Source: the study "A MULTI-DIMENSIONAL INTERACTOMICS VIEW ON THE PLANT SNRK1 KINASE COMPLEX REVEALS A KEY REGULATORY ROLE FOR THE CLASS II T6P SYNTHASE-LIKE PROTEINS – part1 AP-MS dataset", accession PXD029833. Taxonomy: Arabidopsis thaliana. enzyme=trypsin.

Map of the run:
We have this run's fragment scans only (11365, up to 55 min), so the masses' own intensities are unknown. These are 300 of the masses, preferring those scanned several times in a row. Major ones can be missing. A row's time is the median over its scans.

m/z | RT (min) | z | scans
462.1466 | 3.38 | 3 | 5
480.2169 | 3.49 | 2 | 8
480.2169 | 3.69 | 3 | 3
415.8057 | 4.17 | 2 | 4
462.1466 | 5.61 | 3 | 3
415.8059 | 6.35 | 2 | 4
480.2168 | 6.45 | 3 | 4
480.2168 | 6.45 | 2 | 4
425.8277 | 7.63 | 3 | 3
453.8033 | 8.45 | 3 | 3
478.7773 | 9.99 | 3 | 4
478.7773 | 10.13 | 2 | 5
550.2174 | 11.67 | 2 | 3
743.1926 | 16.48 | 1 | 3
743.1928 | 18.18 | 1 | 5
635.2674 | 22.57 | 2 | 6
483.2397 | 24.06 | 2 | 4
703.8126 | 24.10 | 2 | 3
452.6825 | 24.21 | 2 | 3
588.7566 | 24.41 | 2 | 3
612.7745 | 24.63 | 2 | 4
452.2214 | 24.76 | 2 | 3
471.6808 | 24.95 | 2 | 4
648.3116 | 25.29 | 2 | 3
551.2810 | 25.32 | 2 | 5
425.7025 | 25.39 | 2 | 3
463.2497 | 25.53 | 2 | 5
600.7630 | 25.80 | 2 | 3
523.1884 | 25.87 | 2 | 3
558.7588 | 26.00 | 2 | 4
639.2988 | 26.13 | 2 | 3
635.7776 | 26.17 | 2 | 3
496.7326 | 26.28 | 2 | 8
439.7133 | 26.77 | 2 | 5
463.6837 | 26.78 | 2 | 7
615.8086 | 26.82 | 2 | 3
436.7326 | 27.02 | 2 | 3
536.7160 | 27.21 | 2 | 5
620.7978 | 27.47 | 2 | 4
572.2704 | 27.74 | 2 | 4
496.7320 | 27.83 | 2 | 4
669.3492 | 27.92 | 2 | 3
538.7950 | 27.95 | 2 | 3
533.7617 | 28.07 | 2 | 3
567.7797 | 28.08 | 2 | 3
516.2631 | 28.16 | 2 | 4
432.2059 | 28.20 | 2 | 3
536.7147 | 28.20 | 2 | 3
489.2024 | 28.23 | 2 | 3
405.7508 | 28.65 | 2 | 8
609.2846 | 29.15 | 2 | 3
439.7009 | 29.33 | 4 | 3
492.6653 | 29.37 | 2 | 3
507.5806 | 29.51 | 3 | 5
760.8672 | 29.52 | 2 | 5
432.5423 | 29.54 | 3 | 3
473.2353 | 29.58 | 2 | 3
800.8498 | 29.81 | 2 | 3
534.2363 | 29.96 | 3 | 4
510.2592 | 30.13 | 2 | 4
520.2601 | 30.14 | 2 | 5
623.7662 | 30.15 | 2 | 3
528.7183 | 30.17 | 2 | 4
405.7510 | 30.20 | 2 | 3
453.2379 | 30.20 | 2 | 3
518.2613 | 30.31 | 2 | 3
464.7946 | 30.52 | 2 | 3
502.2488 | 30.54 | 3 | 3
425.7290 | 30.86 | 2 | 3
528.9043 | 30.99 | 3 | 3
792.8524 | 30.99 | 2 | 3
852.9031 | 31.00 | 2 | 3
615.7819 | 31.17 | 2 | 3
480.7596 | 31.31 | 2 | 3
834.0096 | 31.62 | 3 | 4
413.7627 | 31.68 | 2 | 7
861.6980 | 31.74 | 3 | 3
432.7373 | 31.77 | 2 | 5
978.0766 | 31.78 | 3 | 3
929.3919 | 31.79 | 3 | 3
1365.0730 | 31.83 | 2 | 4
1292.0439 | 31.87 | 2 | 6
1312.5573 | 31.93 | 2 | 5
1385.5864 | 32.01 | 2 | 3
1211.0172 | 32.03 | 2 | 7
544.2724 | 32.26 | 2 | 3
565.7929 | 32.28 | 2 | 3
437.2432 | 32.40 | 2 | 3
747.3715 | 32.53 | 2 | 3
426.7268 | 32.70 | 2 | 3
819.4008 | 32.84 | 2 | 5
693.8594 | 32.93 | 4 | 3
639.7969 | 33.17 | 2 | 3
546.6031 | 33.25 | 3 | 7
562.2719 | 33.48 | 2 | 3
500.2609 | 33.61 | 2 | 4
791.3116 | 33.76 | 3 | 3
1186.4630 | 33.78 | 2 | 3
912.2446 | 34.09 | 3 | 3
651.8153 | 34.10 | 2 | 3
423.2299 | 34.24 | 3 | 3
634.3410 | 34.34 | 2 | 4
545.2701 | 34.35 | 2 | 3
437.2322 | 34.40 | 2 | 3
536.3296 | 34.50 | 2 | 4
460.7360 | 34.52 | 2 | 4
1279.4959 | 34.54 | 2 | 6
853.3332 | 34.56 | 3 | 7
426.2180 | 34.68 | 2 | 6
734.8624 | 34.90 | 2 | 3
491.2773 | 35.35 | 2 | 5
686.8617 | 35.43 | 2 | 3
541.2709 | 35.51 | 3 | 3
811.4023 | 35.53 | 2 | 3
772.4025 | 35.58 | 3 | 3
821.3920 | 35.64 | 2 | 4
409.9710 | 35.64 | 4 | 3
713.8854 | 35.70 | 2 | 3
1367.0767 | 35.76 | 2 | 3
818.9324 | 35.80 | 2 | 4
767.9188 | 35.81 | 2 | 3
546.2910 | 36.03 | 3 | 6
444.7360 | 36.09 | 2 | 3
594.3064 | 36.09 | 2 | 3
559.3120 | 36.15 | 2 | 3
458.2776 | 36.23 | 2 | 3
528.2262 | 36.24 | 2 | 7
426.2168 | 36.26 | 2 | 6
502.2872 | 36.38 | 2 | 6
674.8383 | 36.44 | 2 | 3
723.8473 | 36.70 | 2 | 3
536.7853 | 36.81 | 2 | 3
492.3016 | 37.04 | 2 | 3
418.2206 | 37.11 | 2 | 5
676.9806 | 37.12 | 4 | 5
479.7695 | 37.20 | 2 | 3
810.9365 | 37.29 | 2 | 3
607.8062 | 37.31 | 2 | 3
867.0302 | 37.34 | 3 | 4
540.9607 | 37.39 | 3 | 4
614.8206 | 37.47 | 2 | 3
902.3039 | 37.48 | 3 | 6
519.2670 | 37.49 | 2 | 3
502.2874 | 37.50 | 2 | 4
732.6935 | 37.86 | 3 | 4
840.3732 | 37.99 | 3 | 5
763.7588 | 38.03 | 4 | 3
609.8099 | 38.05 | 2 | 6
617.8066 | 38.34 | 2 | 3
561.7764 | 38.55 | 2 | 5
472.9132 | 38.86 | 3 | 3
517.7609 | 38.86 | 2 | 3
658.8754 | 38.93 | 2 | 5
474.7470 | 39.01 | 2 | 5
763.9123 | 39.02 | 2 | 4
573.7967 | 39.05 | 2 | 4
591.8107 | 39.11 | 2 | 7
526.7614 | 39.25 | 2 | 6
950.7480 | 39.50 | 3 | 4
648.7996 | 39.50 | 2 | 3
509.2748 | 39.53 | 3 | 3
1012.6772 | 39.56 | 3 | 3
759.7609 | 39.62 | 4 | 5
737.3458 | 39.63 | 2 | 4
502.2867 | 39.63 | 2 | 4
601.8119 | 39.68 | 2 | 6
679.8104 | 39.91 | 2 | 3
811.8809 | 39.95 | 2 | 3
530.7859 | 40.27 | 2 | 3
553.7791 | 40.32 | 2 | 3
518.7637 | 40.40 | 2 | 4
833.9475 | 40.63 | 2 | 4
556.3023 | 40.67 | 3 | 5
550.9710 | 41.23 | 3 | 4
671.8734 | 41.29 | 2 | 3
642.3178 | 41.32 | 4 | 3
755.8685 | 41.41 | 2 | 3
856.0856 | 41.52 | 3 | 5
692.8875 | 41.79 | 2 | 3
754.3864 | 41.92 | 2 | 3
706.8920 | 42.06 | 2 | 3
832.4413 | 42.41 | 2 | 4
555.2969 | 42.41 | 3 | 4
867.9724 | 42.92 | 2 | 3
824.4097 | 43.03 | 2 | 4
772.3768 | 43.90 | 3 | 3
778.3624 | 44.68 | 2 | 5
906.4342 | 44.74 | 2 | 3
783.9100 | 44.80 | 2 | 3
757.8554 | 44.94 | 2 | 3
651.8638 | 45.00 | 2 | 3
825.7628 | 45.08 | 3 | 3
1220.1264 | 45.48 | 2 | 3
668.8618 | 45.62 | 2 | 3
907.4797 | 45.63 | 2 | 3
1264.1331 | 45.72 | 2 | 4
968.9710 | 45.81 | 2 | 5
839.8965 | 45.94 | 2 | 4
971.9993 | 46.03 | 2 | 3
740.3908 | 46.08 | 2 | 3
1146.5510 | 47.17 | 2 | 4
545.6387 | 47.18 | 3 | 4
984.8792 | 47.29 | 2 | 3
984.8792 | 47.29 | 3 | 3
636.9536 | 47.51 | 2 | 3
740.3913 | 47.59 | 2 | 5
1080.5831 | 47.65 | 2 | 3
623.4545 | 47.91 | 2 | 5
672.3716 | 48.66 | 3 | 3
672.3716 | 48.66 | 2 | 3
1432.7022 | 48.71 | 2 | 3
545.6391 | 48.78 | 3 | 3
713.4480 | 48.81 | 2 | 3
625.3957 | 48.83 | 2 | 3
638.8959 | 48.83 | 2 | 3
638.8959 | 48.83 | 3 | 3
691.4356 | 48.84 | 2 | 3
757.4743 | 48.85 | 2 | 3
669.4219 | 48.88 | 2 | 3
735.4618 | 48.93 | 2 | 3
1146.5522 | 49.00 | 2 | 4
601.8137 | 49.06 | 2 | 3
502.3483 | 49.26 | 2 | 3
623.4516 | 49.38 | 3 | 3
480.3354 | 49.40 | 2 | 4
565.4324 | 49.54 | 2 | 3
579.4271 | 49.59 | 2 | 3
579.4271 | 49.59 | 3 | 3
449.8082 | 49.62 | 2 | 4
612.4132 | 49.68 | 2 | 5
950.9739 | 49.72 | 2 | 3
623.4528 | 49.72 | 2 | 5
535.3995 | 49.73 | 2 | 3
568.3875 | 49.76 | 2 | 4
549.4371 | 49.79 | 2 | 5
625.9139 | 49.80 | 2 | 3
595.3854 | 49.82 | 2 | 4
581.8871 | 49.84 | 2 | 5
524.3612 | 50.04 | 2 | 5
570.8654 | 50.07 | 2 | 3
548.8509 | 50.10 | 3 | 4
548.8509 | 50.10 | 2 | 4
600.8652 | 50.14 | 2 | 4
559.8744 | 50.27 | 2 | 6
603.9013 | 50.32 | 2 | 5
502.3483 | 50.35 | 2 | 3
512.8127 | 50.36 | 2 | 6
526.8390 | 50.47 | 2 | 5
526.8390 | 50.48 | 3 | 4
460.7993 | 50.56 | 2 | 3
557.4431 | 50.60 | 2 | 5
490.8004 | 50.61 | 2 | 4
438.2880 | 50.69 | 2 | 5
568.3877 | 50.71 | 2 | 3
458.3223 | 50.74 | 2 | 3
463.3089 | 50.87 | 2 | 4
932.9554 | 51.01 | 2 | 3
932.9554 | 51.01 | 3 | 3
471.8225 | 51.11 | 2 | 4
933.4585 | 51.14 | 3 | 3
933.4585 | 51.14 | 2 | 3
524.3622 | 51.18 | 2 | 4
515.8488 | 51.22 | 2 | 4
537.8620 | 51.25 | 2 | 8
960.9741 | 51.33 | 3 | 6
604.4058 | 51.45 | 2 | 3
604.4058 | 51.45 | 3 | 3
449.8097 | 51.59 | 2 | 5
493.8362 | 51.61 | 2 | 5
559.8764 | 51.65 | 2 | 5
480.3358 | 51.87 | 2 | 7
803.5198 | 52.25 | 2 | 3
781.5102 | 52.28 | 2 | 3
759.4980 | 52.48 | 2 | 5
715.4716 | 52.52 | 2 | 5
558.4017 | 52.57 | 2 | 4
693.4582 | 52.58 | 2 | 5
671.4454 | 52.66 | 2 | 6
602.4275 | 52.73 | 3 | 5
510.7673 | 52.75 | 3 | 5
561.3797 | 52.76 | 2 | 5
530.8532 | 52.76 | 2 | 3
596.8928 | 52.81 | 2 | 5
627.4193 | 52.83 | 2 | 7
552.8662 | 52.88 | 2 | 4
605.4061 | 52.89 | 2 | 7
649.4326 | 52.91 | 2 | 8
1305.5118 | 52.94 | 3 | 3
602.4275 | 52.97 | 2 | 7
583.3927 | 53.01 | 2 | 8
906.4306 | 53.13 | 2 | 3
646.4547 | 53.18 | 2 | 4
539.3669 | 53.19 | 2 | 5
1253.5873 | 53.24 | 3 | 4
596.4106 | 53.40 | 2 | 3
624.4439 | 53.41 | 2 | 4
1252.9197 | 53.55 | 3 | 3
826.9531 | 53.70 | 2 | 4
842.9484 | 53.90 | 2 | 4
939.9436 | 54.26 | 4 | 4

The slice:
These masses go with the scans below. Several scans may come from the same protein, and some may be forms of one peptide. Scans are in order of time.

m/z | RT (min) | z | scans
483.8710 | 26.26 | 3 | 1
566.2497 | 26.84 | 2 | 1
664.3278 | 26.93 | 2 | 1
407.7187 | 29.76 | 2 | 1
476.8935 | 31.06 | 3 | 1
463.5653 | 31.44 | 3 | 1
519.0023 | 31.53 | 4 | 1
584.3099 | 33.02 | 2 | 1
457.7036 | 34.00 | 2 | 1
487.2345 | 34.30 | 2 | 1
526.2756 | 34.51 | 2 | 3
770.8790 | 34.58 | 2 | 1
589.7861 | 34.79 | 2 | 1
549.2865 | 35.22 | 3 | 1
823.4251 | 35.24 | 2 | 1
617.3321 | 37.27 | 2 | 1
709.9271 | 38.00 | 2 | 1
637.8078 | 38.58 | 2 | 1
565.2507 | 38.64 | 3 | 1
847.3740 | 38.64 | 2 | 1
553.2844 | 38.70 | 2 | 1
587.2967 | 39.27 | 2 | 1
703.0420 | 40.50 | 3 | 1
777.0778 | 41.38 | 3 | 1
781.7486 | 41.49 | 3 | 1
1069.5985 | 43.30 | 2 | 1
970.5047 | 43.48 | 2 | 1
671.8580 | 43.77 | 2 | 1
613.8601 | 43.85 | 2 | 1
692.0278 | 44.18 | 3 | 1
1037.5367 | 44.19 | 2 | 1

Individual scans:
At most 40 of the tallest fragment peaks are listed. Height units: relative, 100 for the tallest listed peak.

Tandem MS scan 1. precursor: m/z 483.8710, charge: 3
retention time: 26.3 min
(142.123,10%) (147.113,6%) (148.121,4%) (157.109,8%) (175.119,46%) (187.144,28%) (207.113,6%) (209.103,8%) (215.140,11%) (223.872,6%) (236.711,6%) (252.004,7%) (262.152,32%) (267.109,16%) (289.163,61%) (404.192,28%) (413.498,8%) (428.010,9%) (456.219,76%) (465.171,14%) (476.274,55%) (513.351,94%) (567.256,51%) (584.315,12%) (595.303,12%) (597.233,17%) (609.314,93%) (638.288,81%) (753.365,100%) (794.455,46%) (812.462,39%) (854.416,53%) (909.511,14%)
Annotation:
157.109,y1-H2O
175.119,y1
267.109,b2
289.163,y2
404.192,y3
465.171,b4-H2O
567.256,y4
597.233,b5
638.288,y5
Leading candidate: HEESNSQAYDNR [secure, 99%]
Further peaks fit a co-eluting peptide: RPSDKPLR, 2+, precursor 484.79. Ions: b4 456.219, y4 513.351, b5 584.315, b7 794.455, y7 812.462

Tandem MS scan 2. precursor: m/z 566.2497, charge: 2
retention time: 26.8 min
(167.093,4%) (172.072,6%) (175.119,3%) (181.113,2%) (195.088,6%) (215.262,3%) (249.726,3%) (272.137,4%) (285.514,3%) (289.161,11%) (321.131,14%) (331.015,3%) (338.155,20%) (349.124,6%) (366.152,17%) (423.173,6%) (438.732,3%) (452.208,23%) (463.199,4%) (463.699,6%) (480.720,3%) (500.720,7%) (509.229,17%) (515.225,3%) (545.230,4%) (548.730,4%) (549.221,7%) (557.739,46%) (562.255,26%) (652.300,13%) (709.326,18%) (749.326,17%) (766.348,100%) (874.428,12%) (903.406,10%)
Annotation:
167.093,internal GH-CO
172.072,b2
195.088,internal GH
272.137,y2-NH3
289.161,y2
338.155,a4
349.124,b4-NH3
366.152,b4
423.173,b5
452.208,y8²⁺
480.720,y9²⁺
500.720,y10-NH3²⁺
509.229,y10²⁺
545.230,y5-NH3
557.739,p-NH3²⁺
562.255,y5
709.326,y6
749.326,y7-NH3
766.348,y7
903.406,y8
Leading candidate: NGGHGFTGDRN [secure, 99%]

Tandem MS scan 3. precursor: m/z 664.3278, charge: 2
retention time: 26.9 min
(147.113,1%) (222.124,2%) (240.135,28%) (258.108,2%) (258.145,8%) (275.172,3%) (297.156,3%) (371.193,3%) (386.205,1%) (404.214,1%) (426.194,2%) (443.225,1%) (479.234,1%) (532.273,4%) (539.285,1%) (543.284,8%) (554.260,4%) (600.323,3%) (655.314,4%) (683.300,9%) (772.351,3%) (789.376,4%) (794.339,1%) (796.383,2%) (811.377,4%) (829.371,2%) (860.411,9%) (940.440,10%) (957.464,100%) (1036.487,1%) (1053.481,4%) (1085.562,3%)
Annotation:
147.113,y1
258.108,internal QE
258.145,y2-NH3
275.172,y2
297.156,internal PAQ
371.193,b3
386.205,y3-H2O
404.214,y3
479.234,y8²⁺
532.273,y4
539.285,b5
543.284,y9²⁺
554.260,internal PAQEQ
683.300,internal PAQEQE
772.351,y6-NH3
789.376,y6
796.383,b7
860.411,y7
940.440,y8-NH3
957.464,y8
1053.481,b9
1085.562,y9
Leading candidate: [Acetyl]-AEKPAQEQEQK [secure, 99%]

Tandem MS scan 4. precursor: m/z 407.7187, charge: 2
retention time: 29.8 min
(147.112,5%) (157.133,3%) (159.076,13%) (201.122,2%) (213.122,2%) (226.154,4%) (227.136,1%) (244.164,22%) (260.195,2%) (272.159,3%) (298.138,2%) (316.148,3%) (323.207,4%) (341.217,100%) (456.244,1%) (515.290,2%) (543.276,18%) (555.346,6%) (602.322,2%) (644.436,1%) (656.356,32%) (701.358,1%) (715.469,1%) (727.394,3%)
Annotation:
147.112,y1
159.076,b2
201.122,internal LS
226.154,y2-H2O
227.136,y2-NH3
244.164,y2
272.159,b3
298.138,internal LSD-H2O
316.148,internal LSD
323.207,y3-H2O
341.217,y3
456.244,y4
543.276,y5
656.356,y6
727.394,y7
Leading candidate: SALSDPPK [secure, 99%]

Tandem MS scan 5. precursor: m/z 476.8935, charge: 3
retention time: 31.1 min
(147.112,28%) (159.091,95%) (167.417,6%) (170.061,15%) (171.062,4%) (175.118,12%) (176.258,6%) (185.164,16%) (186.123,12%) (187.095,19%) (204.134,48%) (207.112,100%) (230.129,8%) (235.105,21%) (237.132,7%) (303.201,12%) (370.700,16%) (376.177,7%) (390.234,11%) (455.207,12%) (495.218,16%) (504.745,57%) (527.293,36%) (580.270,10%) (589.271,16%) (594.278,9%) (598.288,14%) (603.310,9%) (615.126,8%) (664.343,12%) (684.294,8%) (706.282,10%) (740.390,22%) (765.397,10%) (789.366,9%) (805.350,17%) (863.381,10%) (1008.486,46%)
Annotation:
147.112,y1
159.091,imm(W)
186.123,y2-H2O
204.134,y2
207.112,a2
235.105,b2
303.201,y3
390.234,y4
504.745,y10²⁺
527.293,y5
589.271,y11-NH3²⁺
765.397,y7
1008.486,y10
Leading candidate: YAWGGETHHSVGK [secure, 99%]

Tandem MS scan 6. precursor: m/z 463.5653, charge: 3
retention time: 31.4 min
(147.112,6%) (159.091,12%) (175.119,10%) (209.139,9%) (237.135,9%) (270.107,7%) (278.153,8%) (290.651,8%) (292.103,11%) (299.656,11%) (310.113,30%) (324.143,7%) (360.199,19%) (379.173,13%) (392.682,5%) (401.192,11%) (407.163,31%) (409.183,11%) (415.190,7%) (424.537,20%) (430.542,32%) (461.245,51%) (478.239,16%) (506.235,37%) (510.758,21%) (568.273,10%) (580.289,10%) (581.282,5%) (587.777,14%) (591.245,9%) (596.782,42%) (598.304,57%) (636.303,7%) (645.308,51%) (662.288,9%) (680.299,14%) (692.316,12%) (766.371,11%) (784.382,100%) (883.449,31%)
Annotation:
159.091,imm(W)
175.119,y1
209.139,internal HV-CO
237.135,internal HV
270.107,internal PGD
290.651,y5-H2O²⁺
299.656,y5²⁺
310.113,internal GDH
324.143,internal WH
360.199,y3
407.163,internal PGDH
409.183,internal GDHV
430.542,y11³⁺
461.245,y4
478.239,a5
506.235,b5
510.758,y8²⁺
568.273,y9²⁺
580.289,y5-H2O
581.282,y5-NH3
587.777,y10-H2O²⁺
596.782,y10²⁺
598.304,y5
636.303,y11-H2O²⁺
645.308,y11²⁺
692.316,internal PGDHVW
766.371,y6-H2O
784.382,y6
883.449,y7
Leading candidate: VPGDHVWHTANR [secure, 99%]

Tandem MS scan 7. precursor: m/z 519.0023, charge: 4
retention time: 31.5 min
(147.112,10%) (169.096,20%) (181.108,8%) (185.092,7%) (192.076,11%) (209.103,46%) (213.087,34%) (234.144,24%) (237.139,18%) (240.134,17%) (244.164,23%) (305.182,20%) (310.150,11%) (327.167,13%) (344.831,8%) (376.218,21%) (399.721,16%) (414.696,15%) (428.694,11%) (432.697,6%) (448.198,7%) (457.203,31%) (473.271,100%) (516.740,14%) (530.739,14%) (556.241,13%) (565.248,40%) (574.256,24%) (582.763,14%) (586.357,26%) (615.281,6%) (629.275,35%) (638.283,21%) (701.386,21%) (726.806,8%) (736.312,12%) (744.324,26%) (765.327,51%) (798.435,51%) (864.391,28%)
Annotation:
147.112,y1
169.096,internal PA
181.108,a2
185.092,internal PD-CO
209.103,b2
213.087,internal PD
234.144,y2
237.139,y5²⁺
240.134,internal PAA
305.182,y3
310.150,b3
327.167,internal PAAS
376.218,y4
399.721,y8²⁺
428.694,b8²⁺
448.198,b9-H2O²⁺
457.203,b9²⁺
473.271,y5
530.739,b10²⁺
565.248,b11-H2O²⁺
574.256,b11²⁺
586.357,y6
629.275,b12-H2O²⁺
638.283,b12²⁺
701.386,y7
744.324,b14²⁺
798.435,y8
Leading candidate: AHTQHSGHGFSQPDLPAASK [secure, 99%]

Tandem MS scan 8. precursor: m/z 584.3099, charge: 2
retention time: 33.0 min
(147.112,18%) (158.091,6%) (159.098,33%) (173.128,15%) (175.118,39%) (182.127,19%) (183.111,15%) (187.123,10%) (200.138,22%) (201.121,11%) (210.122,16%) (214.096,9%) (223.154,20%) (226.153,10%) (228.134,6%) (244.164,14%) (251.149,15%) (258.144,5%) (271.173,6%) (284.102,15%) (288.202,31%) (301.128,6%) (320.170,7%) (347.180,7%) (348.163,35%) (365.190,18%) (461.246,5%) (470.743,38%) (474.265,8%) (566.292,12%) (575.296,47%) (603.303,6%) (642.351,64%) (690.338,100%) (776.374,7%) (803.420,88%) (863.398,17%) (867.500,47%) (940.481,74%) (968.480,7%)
Annotation:
158.091,y1-NH3
173.128,internal LS-CO
175.118,y1
183.111,internal LS-H2O
200.138,a2
201.121,internal LS
210.122,b2-H2O
223.154,internal HL-CO
228.134,b2
251.149,internal HL
271.173,y2-NH3
288.202,y2
347.180,b3-H2O
348.163,b3-NH3
365.190,b3
461.246,b4-NH3
470.743,y8²⁺
474.265,y4
575.296,p-H2O²⁺
603.303,y5
690.338,y6
803.420,y7
940.481,y8
Leading candidate: QVHLSEGEIR [secure, 99%]

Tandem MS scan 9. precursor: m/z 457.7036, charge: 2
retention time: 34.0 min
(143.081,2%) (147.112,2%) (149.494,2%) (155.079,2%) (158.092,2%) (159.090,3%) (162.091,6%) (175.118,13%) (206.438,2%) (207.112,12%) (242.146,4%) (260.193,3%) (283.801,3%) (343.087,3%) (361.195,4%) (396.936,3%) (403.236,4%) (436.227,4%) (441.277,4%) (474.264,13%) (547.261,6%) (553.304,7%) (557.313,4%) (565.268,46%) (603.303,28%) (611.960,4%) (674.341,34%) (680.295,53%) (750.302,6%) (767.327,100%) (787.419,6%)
Annotation:
158.092,y1-NH3
175.118,y1
207.112,a2
436.227,y3
547.261,y4-H2O
565.268,y4
680.295,y5
750.302,y6-NH3
767.327,y6
Leading candidate: FSDENFR [secure, 99%]

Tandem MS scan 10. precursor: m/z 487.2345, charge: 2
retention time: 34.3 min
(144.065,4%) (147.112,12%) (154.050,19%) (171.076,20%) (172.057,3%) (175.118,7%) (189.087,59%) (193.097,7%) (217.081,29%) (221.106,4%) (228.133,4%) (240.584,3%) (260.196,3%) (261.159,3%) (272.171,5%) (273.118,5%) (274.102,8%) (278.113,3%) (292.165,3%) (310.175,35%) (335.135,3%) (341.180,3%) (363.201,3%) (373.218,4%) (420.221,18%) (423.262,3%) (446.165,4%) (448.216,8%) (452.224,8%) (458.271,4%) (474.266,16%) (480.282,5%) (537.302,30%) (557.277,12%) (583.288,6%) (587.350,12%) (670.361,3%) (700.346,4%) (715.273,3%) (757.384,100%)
Annotation:
147.112,y1
189.087,a2
217.081,b2
228.133,internal GGL
274.102,b3
278.113,internal GYG
292.165,y2-H2O
310.175,y2
335.135,internal GYGG
423.262,y3
480.282,y4
537.302,y5
757.384,y7
Leading candidate: SEGYGGLYK [secure, 99%]

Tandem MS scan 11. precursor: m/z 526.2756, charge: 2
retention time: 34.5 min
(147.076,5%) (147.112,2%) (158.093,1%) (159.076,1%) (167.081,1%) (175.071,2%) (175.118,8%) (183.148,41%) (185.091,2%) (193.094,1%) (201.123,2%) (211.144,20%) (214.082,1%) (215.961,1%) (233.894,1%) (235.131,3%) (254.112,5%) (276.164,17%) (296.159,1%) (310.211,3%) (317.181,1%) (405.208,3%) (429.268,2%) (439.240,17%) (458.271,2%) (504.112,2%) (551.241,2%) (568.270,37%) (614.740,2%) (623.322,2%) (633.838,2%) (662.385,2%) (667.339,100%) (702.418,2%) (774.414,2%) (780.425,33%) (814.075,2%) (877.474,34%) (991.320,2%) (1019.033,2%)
Annotation:
147.076,a2
158.093,y1-NH3
167.081,internal SP-H2O
175.071,b2
175.118,y1
183.148,internal PI-CO
185.091,internal SP
211.144,internal PI
254.112,b3-H2O
276.164,y2
310.211,internal PIV
405.208,y3
439.240,y7²⁺
551.241,y4-NH3
568.270,y4
667.339,y5
780.425,y6
877.474,y7
Leading candidate: SSPIVYETR [secure, 99%]

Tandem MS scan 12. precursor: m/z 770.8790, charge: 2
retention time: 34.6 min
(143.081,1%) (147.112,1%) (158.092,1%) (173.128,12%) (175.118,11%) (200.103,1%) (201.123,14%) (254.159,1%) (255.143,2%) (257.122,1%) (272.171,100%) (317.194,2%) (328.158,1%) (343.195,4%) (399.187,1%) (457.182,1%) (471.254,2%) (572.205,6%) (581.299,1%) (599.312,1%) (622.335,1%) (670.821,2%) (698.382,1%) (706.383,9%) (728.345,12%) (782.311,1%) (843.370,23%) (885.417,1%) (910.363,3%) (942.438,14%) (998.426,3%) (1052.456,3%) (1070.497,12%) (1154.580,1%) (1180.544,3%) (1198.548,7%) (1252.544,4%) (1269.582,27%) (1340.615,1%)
Annotation:
143.081,internal AA
158.092,y1-NH3
173.128,a2
175.118,y1
200.103,internal AQ
201.123,b2
254.159,y2-H2O
255.143,y2-NH3
257.122,internal QQ
272.171,y2
328.158,internal AQQ
343.195,b4
457.182,internal N[Deamidated]GFH
471.254,b5
581.299,b6-H2O
599.312,b6
670.821,y12²⁺
698.382,b7
728.345,y6
843.370,y7
942.438,y8
1070.497,y9
1180.544,y10-H2O
1198.548,y10
1252.544,b12-NH3
1269.582,b12
Leading candidate: SLAAQQVN[Deamidated]GFHDPR [secure, 99%]

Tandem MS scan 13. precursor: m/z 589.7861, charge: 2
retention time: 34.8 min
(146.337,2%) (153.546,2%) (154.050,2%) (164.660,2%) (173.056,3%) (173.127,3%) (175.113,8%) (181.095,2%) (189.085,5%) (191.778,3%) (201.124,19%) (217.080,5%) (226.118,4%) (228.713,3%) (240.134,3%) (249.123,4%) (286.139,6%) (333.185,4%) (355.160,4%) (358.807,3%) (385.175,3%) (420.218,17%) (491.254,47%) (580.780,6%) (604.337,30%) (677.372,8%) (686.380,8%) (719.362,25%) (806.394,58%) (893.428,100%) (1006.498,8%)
Annotation:
173.056,b2
173.127,internal LS-CO
201.124,internal LS
286.139,b3
333.185,y3
355.160,b4-H2O
420.218,y4
491.254,y5
580.780,p-H2O²⁺
604.337,y6
719.362,y7
806.394,y8
893.428,y9
1006.498,y10
Leading candidate: GDLSSDIASGTR [secure, 99%]

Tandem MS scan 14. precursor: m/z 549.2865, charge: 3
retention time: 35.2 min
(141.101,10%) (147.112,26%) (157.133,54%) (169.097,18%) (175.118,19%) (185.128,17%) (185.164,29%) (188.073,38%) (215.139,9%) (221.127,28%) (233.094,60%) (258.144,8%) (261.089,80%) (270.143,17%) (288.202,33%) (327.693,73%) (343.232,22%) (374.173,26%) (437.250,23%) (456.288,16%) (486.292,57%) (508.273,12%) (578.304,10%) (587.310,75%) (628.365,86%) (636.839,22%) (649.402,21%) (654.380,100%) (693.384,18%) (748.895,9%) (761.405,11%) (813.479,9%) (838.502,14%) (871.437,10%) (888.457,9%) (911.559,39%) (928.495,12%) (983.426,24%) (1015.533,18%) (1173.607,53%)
Annotation:
147.112,y1
233.094,a2
258.144,internal VGT
261.089,b2
343.232,y3
374.173,b3
508.273,y10²⁺
578.304,y12-H2O²⁺
587.310,y12²⁺
628.365,y6
636.839,y13²⁺
693.384,y14²⁺
748.895,y15-H2O²⁺
813.479,y8
1015.533,y10
1173.607,y12
Leading candidate: MELVGTSDGKPTSPVK [secure, 99%]

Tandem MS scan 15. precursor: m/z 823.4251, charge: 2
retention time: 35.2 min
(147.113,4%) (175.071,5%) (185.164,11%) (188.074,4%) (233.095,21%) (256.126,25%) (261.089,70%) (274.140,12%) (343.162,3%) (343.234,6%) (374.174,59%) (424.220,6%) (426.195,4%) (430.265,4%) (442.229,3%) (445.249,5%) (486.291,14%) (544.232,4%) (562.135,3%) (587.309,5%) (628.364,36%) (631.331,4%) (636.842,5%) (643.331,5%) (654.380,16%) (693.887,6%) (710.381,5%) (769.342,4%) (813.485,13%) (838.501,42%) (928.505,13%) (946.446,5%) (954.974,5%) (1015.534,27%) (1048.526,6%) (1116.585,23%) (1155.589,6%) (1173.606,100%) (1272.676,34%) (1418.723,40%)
Same neutral mass as scan 14, in a different charge state and at about the same time. The peaks in common include that scan's y1, y3, y6, y8, y10, y12, y12²⁺ and y13²⁺.
Annotation:
147.113,y1
233.095,a2
261.089,b2
343.234,y3
374.174,b3
430.265,y4
587.309,y12²⁺
628.364,y6
636.842,y13²⁺
813.485,y8
928.505,y9
1015.534,y10
1116.585,y11
1155.589,y12-H2O
1173.606,y12
1272.676,y13
Leading candidate: MELVGTSDGKPTSPVK [secure, 99%]

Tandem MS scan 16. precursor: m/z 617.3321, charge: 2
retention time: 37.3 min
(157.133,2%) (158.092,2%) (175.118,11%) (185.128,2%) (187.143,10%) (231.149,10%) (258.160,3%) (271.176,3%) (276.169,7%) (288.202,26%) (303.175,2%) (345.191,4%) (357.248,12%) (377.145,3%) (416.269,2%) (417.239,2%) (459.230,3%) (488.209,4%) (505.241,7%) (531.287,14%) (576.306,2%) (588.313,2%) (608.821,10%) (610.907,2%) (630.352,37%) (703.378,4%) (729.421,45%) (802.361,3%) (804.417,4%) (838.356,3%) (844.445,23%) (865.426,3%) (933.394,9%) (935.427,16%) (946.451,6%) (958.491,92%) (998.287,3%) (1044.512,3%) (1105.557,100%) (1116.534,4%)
Annotation:
158.092,y1-NH3
175.118,y1
258.160,b2-H2O
271.176,y2-NH3
276.169,b2
288.202,y2
377.145,internal FND
417.239,y3
488.209,b4-NH3
505.241,b4
531.287,y4
608.821,p-NH3²⁺
630.352,y5
703.378,b6
729.421,y6
844.445,y7
946.451,b8
958.491,y8
1105.557,y9
Leading candidate: KFNDVVNEIR [secure, 99%]

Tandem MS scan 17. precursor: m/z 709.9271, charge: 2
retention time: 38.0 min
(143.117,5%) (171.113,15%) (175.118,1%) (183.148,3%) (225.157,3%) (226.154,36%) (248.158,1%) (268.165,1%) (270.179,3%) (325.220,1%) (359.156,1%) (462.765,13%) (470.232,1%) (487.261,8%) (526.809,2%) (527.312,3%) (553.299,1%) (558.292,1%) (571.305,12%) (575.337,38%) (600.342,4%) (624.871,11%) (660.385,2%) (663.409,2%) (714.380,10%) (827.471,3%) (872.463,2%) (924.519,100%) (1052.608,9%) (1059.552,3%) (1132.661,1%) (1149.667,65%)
Annotation:
143.117,a2
171.113,b2
175.118,y1
226.154,internal PK
268.165,internal AVP
270.179,b3
325.220,internal VPK
462.765,y8²⁺
470.232,y4-NH3
487.261,y4
526.809,y9²⁺
575.337,y10²⁺
600.342,y5
624.871,y11²⁺
660.385,y12²⁺
714.380,y6
827.471,y7
924.519,y8
1052.608,y9
1149.667,y10
Leading candidate: VAVPKPINLPSQR [secure, 99%]

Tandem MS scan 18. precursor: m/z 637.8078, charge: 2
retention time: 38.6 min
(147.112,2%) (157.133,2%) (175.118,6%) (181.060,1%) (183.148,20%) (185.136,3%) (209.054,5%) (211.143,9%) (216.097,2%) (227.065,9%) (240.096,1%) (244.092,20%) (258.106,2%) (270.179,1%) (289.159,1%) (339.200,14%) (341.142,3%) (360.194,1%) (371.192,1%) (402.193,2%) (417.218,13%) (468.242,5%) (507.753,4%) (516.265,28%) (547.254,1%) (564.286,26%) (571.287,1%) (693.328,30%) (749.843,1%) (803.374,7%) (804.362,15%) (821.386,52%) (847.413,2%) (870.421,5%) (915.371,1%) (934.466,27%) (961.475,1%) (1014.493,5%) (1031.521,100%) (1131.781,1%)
Annotation:
175.118,y1
183.148,internal PL-CO
211.143,internal PL
216.097,a2
227.065,b2-NH3
240.096,internal QE-H2O
244.092,b2
258.106,internal QE
289.159,y2
339.200,internal QPL
341.142,b3
360.194,y3
371.192,internal LQE
402.193,y7-H2O²⁺
417.218,y4
468.242,internal PLQE
507.753,y9-NH3²⁺
516.265,y9²⁺
547.254,y5-NH3
564.286,y5
571.287,y10-H2O²⁺
693.328,y6
803.374,y7-H2O
804.362,y7-NH3
821.386,y7
934.466,y8
1014.493,y9-NH3
1031.521,y9
Leading candidate: DQPLQEFGANR [secure, 99%]

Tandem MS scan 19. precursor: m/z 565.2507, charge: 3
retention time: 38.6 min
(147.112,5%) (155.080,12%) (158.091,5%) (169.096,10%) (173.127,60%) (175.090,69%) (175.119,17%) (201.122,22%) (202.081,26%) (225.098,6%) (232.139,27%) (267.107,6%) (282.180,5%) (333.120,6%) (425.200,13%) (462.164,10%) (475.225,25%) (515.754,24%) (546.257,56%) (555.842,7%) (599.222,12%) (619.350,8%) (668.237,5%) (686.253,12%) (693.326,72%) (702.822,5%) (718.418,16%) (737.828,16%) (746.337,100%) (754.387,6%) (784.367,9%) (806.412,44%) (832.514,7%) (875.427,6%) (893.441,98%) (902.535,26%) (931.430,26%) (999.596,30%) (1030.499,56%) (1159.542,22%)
Annotation:
158.091,y1-NH3
173.127,internal SL-CO
175.090,a2
175.119,y1
201.122,internal SL
202.081,internal SN
225.098,internal HS
232.139,y2
267.107,internal EH
333.120,internal MSN
462.164,internal SNME
475.225,y4
515.754,y9²⁺
546.257,y5
693.326,y6
702.822,y12²⁺
737.828,y13-NH3²⁺
746.337,y13²⁺
806.412,y7
875.427,y8-H2O
893.441,y8
1030.499,y9
1159.542,y10
Leading candidate: AMSNMEHSLFANEGR [secure, 99%]

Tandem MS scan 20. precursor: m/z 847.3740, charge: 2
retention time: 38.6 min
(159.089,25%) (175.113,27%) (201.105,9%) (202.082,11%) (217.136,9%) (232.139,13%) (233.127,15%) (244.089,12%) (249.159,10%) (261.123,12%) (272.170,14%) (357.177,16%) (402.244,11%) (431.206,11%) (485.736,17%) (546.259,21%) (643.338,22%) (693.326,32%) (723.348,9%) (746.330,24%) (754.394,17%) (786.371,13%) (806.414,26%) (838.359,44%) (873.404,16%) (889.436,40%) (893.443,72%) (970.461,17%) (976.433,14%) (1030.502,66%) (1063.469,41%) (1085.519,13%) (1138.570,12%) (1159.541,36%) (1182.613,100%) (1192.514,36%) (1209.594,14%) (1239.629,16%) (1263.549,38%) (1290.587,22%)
Same neutral mass as scan 19, in a different charge state and at about the same time. The peaks in common include scan 19's y2, y5, y6, y7, y8, y9, y10 and y13²⁺.
Annotation:
232.139,y2
546.259,y5
693.326,y6
746.330,y13²⁺
806.414,y7
838.359,p-H2O²⁺
893.443,y8
1030.502,y9
1159.541,y10
1290.587,y11
Leading candidate: AMSNMEHSLFANEGR [secure, 99%]

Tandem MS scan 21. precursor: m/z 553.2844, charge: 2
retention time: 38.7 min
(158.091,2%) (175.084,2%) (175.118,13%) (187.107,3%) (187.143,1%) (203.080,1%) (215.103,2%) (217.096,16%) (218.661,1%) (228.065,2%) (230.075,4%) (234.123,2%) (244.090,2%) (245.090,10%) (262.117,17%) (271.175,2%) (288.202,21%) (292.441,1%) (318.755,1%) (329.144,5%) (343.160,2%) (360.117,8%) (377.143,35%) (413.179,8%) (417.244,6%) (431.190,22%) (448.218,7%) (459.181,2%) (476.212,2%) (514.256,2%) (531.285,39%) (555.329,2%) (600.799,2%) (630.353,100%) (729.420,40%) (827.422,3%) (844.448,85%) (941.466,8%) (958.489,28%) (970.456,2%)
Relative to scan 16, this peptide measures about 128.10 Da lighter. Recurring here: scan 16's y1, y2, y3, y4, y5, y6, y7 and y8. Shifted by that mass: scan 16's b4 to 377.143 (b3 here).
Annotation:
158.091,y1-NH3
175.118,y1
187.107,internal DV-CO
215.103,internal DV
230.075,internal ND
234.123,a2
244.090,internal NE
245.090,b2-NH3
262.117,b2
271.175,y2-NH3
288.202,y2
329.144,internal NDV
343.160,internal VNE
360.117,b3-NH3
377.143,b3
417.244,y3
448.218,a4
459.181,b4-NH3
476.212,b4
514.256,y4-NH3
531.285,y4
630.353,y5
729.420,y6
827.422,y7-NH3
844.448,y7
941.466,y8-NH3
958.489,y8
Leading candidate: FNDVVNEIR [secure, 99%]

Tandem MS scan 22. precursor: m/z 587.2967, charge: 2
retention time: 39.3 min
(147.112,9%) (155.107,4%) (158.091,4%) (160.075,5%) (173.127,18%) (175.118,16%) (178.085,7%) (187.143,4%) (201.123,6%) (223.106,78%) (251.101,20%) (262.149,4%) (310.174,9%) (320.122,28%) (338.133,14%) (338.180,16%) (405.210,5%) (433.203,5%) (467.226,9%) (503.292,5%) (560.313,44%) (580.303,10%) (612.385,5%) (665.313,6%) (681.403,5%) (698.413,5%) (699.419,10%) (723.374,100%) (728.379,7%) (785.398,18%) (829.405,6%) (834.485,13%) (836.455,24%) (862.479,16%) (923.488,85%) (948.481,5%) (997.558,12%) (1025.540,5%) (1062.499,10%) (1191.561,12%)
Annotation:
158.091,y1-NH3
173.127,internal SI-CO
175.118,y1
201.123,internal SI
223.106,a2
251.101,b2
262.149,y2
320.122,b3-H2O
338.133,b3
433.203,b4-H2O
503.292,y4
560.313,y5
723.374,y6
836.455,y7
923.488,y8
Leading candidate: SYSIYGQLSR [secure, 99%]

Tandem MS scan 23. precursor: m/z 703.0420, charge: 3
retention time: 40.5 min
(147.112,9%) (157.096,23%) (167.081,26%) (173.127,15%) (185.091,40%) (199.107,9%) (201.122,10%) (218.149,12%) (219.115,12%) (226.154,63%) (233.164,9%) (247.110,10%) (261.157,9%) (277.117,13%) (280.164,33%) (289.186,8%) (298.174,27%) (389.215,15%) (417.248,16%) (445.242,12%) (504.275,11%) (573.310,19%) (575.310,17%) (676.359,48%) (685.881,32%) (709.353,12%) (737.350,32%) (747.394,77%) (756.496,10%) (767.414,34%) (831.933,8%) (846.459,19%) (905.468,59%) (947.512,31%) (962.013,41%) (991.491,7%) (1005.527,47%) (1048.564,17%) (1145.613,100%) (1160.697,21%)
Annotation:
147.112,y1
157.096,a2
167.081,b2-H2O
185.091,b2
199.107,internal PT
201.122,y2-NH3
218.149,y2
226.154,internal PK
233.164,internal LF-CO
261.157,internal LF
277.117,internal FE
280.164,b3-H2O
289.186,y3
298.174,b3
389.215,internal YPK
417.248,a4
445.242,b4
504.275,y5
573.310,y12²⁺
575.310,y6
676.359,y7
685.881,y14²⁺
709.353,a6
737.350,b6
747.394,y8
767.414,y15²⁺
831.933,y16²⁺
846.459,y9
905.468,y17²⁺
947.512,y10
962.013,y18²⁺
1005.527,y19²⁺
1048.564,y11
1145.613,y12
Leading candidate: PSLFEYPKPTTVATANTAAK [secure, 99%]

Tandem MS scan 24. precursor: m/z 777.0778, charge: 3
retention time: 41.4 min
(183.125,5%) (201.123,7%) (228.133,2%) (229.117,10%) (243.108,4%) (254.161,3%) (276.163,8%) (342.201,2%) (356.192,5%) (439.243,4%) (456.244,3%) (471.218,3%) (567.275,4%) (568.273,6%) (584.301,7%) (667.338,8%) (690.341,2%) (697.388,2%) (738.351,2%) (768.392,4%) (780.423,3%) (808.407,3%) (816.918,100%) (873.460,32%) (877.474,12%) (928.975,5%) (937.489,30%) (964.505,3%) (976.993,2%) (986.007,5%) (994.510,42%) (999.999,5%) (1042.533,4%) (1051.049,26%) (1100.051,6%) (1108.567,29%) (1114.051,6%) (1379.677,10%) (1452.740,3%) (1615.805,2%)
Compared with scan 11, this peptide measures about 1277.67 Da heavier. Recurring here: scan 11's y2, y4, y5, y6, y7 and y7²⁺. Moved by the same mass: scan 11's b2 to 1452.740 (b14 here).
Annotation:
201.123,a2
228.133,internal LN
229.117,b2
243.108,internal NQ
254.161,internal PR
276.163,y2
342.201,b3
356.192,internal LNQ
439.243,y7²⁺
456.244,b4
471.218,internal DLNQ
567.275,b5-NH3
568.273,y4
584.301,b5
667.338,y5
690.341,y13²⁺
697.388,b6
768.392,y14²⁺
780.423,y6
808.407,y15-NH3²⁺
816.918,y15²⁺
873.460,y16²⁺
877.474,y7
928.975,y17-NH3²⁺
937.489,y17²⁺
964.505,y8
994.510,y18²⁺
1042.533,y19-NH3²⁺
1051.049,y19²⁺
1100.051,y20-NH3²⁺
1108.567,y20²⁺
1379.677,y13
1452.740,b14
1615.805,y15-NH3
Leading candidate: IDLNQIPRPGSSSSPIVYETR [secure, 99%]

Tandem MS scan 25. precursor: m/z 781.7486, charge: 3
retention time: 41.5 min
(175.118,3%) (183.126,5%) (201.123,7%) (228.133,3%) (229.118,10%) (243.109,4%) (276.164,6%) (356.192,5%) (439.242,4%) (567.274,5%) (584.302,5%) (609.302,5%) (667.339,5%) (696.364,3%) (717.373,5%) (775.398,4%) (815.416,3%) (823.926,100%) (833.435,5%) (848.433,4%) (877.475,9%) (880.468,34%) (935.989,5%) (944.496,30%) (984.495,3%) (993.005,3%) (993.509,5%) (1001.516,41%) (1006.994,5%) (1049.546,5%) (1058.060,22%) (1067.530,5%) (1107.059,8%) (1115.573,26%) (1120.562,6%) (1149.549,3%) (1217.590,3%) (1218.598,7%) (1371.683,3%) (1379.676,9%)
Compared with scan 24, the neutral mass is about 14.01 Da heavier. Shared peaks include scan 24's b2, b5, y2, y5, y7, y7²⁺ and y13. Shifted by that mass, divided by the ion's charge: that scan's y14²⁺ to 775.398, y15²⁺ to 823.926, y16²⁺ to 880.468, y17²⁺ to 944.496, y18²⁺ to 1001.516.
Annotation:
175.118,y1
201.123,a2
228.133,internal LN
229.118,b2
243.109,internal NQ
276.164,y2
356.192,internal LNQ
439.242,y7²⁺
567.274,b5-NH3
584.302,b5
667.339,y5
775.398,y14²⁺
815.416,y15-NH3²⁺
823.926,y15²⁺
877.475,y7
880.468,y16²⁺
935.989,y17-NH3²⁺
944.496,y17²⁺
993.005,y18-NH3²⁺
993.509,y18-NH3²⁺ iso1
1001.516,y18²⁺
1049.546,y19-NH3²⁺
1058.060,y19²⁺
1107.059,y20-NH3²⁺
1115.573,y20²⁺
1120.562,y10-H2O
1379.676,y13
Leading candidate: IDLNQIPR[Methyl]PGSSSSPIVYETR [probable, 90%]

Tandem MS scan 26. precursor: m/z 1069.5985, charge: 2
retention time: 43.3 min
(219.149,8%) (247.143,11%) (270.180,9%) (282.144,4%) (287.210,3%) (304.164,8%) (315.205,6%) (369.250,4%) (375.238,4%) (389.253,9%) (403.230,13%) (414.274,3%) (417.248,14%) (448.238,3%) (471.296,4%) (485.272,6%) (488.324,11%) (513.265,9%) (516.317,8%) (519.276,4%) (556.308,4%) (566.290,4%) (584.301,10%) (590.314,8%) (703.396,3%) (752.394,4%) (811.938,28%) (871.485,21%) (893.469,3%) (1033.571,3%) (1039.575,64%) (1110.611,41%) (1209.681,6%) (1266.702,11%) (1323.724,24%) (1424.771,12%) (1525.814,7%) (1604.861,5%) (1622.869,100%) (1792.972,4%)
Annotation:
219.149,a2
247.143,b2
270.180,internal VGL
304.164,internal FVG
375.238,a4
403.230,b4
417.248,internal FVGL
448.238,y4
488.324,a5
513.265,internal PTTGGV
516.317,b5
519.276,y5
590.314,y6
703.396,y7
811.938,y18²⁺
871.485,y9
1039.575,y11
1110.611,y12
1209.681,y13
1266.702,y14
1323.724,y15
1424.771,y16
1525.814,y17
1604.861,y18-H2O
1622.869,y18
1792.972,y20
Leading candidate: VFVGLPTTGGVAPAPAIAATEAK [secure, 99%]

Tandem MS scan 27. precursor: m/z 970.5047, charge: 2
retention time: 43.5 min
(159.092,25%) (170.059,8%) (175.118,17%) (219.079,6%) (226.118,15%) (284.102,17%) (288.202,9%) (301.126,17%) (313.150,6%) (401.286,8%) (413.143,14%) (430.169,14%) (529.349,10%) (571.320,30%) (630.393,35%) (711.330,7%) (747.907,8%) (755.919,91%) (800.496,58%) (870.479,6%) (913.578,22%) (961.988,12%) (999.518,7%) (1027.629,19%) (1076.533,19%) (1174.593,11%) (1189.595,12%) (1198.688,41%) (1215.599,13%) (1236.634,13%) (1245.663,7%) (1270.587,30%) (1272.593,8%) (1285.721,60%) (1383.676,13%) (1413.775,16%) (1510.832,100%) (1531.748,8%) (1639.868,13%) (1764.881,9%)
Annotation:
159.092,imm(W)
175.118,y1
226.118,internal PQ
284.102,b2-NH3
288.202,y2
301.126,b2
313.150,internal PQS
401.286,y3
413.143,b3-NH3
430.169,b3
529.349,y4
630.393,y5
755.919,y14²⁺
800.496,y7
913.578,y8
961.988,p-NH3²⁺
1027.629,y9
1198.688,y11
1285.721,y12
1413.775,y13
1510.832,y14
1639.868,y15
Leading candidate: WNEPQSGNNLGITQLLR [secure, 99%]

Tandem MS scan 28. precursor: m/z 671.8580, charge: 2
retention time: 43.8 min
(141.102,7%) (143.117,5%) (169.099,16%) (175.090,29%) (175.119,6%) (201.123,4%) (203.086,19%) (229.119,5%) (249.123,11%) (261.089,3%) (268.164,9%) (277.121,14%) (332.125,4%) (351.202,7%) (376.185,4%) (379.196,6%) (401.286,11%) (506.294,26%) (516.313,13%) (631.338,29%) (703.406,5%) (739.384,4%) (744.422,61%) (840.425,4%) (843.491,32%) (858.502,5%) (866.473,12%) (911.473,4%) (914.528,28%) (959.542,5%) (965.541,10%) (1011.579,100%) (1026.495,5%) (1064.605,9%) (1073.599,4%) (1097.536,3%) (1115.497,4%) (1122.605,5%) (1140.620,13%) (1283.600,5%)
Annotation:
175.090,a2
175.119,y1
201.123,internal LD-CO
203.086,b2
229.119,internal LD
261.089,internal ME
268.164,internal PAV
332.125,b3
401.286,y3
506.294,y9²⁺
516.313,y4
631.338,y5
744.422,y6
843.491,y7
914.528,y8
1011.579,y9
1122.605,y10-H2O
1140.620,y10
Leading candidate: AMEPAVLDDIIR [secure, 99%]

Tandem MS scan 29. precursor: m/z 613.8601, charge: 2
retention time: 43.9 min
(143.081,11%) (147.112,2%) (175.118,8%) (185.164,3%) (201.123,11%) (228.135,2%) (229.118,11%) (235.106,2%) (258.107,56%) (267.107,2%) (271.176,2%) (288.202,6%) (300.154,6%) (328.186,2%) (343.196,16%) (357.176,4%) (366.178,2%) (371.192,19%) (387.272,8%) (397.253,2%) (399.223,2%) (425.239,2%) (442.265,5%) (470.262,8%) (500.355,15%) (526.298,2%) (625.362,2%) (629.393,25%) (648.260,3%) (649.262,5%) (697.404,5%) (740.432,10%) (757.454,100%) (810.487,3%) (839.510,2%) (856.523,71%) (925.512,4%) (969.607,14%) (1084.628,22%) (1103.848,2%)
Annotation:
143.081,b2
175.118,y1
201.123,internal DL-CO
228.135,internal VQ
229.118,internal DL
258.107,b3
271.176,y2-NH3
288.202,y2
300.154,internal ADL
328.186,internal DLV
343.196,a4
357.176,internal VQE
371.192,b4
387.272,y3
399.223,internal ADLV
442.265,a5
470.262,b5
500.355,y4
629.393,y5
740.432,y6-NH3
757.454,y6
856.523,y7
969.607,y8
1084.628,y9
Leading candidate: AADLVQELVLR [secure, 99%]

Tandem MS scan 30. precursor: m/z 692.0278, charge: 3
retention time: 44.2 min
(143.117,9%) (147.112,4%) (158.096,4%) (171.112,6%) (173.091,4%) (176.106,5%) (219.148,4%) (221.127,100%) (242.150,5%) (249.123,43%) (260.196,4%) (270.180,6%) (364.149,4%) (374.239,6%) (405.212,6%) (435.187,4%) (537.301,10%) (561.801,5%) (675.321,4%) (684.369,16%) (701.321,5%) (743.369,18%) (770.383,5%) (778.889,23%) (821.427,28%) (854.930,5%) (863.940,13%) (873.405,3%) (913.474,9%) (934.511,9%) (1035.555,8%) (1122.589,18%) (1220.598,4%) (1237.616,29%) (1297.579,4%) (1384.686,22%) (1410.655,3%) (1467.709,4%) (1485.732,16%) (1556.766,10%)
Annotation:
143.117,internal GI-CO
147.112,y1
171.112,internal GI
173.091,internal AT
221.127,a2
242.150,internal GIA
249.123,b2
260.196,y2
270.180,internal VGI
364.149,internal TFD
374.239,y3
405.212,b4
435.187,internal ATFD
537.301,y4
561.801,y9²⁺
684.369,y5
743.369,y12²⁺
778.889,y13²⁺
821.427,y6
854.930,y15-H2O²⁺
863.940,y15²⁺
913.474,y16²⁺
934.511,y7
1035.555,y8
1122.589,y9
1220.598,y10-NH3
1237.616,y10
1384.686,y11
1467.709,y12-H2O
1485.732,y12
1556.766,y13
Leading candidate: TFVGIATFDSTIHFYNLK [secure, 99%]

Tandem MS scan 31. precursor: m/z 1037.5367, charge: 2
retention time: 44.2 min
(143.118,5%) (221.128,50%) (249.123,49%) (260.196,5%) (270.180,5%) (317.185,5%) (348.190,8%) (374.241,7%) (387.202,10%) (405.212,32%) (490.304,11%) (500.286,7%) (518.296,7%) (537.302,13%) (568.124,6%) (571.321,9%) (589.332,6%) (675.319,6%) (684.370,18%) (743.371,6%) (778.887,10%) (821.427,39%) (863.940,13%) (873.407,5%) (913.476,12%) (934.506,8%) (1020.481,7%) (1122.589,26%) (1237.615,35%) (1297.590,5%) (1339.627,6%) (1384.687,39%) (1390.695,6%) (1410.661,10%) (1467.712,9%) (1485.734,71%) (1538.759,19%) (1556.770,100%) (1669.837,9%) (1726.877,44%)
Same neutral mass as scan 30, at another charge and at about the same time. Recurring here: that scan's y10, y11, y12, y12²⁺, y13, y13²⁺, y15²⁺ and y16²⁺.
Annotation:
221.128,a2
249.123,b2
260.196,y2
270.180,internal VGI
348.190,b3
374.241,y3
387.202,b4-H2O
405.212,b4
490.304,a5
500.286,b5-H2O
518.296,b5
537.302,y4
571.321,b6-H2O
589.332,b6
684.370,y5
743.371,y12²⁺
778.887,y13²⁺
821.427,y6
863.940,y15²⁺
913.476,y16²⁺
934.506,y7
1122.589,y9
1237.615,y10
1384.687,y11
1390.695,b13
1467.712,y12-H2O
1485.734,y12
1538.759,y13-H2O
1556.770,y13
1726.877,y15
Leading candidate: TFVGIATFDSTIHFYNLK [secure, 99%]

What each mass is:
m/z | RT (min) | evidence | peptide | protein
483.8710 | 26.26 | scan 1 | HEESNSQAYDNR | Uncharacterized protein (A0A654FD35)
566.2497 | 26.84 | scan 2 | NGGHGFTGDRN | MOS1
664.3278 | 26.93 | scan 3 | [Acetyl]-AEKPAQEQEQK | TOPP1
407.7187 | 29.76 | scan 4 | SALSDPPK | SEC24B (or a close relative)
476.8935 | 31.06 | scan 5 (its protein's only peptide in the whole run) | YAWGGETHHSVGK | KEG (rests on one peptide)
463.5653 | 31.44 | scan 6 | VPGDHVWHTANR | MOS1
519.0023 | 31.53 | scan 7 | AHTQHSGHGFSQPDLPAASK | MOS1
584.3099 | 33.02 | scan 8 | QVHLSEGEIR | TOPP1
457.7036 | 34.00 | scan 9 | FSDENFR | CYP63
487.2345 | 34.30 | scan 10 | SEGYGGLYK | MPT3
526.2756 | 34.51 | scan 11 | SSPIVYETR | SEC24B
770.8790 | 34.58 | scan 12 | SLAAQQVN[Deamidated]GFHDPR | Uncharacterized protein (A0A654FD35)
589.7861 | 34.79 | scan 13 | GDLSSDIASGTR | Uncharacterized protein (A0A654FD35)
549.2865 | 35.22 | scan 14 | MELVGTSDGKPTSPVK | CYP63
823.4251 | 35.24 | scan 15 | MELVGTSDGKPTSPVK | CYP63
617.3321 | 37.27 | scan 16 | KFNDVVNEIR | SEC24B
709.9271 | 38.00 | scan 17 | VAVPKPINLPSQR | MOS1
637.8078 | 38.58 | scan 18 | DQPLQEFGANR | Uncharacterized protein (A0A654FD35)
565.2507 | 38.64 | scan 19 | AMSNMEHSLFANEGR | Uncharacterized protein (A0A654FD35)
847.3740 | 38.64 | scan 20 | AMSNMEHSLFANEGR | Uncharacterized protein (A0A654FD35)
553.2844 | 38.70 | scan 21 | FNDVVNEIR | SEC24B
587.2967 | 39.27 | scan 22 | SYSIYGQLSR | Uncharacterized protein (A0A654FD35)
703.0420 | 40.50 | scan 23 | PSLFEYPKPTTVATANTAAK | RPN2B
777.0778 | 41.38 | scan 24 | IDLNQIPRPGSSSSPIVYETR | SEC24B
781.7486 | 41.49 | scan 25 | IDLNQIPR[Methyl]PGSSSSPIVYETR | SEC24B
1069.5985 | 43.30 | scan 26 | VFVGLPTTGGVAPAPAIAATEAK | MPT3
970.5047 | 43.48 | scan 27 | WNEPQSGNNLGITQLLR | Uncharacterized protein (A0A654FD35)
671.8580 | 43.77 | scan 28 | AMEPAVLDDIIR | TOPP1
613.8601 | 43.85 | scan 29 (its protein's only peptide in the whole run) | AADLVQELVLR | GCP3 (rests on one peptide)
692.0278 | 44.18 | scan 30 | TFVGIATFDSTIHFYNLK | SEC24B (or a close relative)
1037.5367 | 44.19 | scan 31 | TFVGIATFDSTIHFYNLK | SEC24B (or a close relative)

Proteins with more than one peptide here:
- Scans 1, 12, 13, 18, 19, 20, 22 and 27: 7 peptides of Uncharacterized protein (At3g45630, A0A654FD35). These scans cover residues 610-624, 688-720, 785-796, 873-886 and 939-955 of its 989 residues.
- Scans 2, 6, 7 and 17: 4 peptides of Protein MODIFIER OF SNC1 1 (MOS1, Q9SB63). These scans cover residues 25-37, 1203-1222, 1226-1237 and 1402-1412 of its 1412 residues.
- Scans 3, 8 and 28: 3 peptides of Serine/threonine-protein phosphatase PP1 isozyme 1 (TOPP1, P30366). These scans cover residues 2-12, 14-25 and 40-49 of its 318 residues.
- Scans 4, 11, 16, 21, 24, 25, 30 and 31: 6 peptides of Protein transport protein SEC24 B (SEC24B, Q9M291). These scans cover residues 334-354, 546-563, 729-736 and 1033-1042 of its 1096 residues. 2 of the peptides could also come from a close relative.
- Scans 9, 14 and 15: 2 peptides of Peptidyl-prolyl cis-trans isomerase CYP63 (CYP63, Q9LY75). These scans cover residues 94-100 and 153-168 of its 570 residues.
- Scans 10 and 26: 2 peptides of Mitochondrial phosphate carrier protein 3, mitochondrial (MPT3, Q9FMU6). These scans cover residues 223-231 and 352-374 of its 375 residues.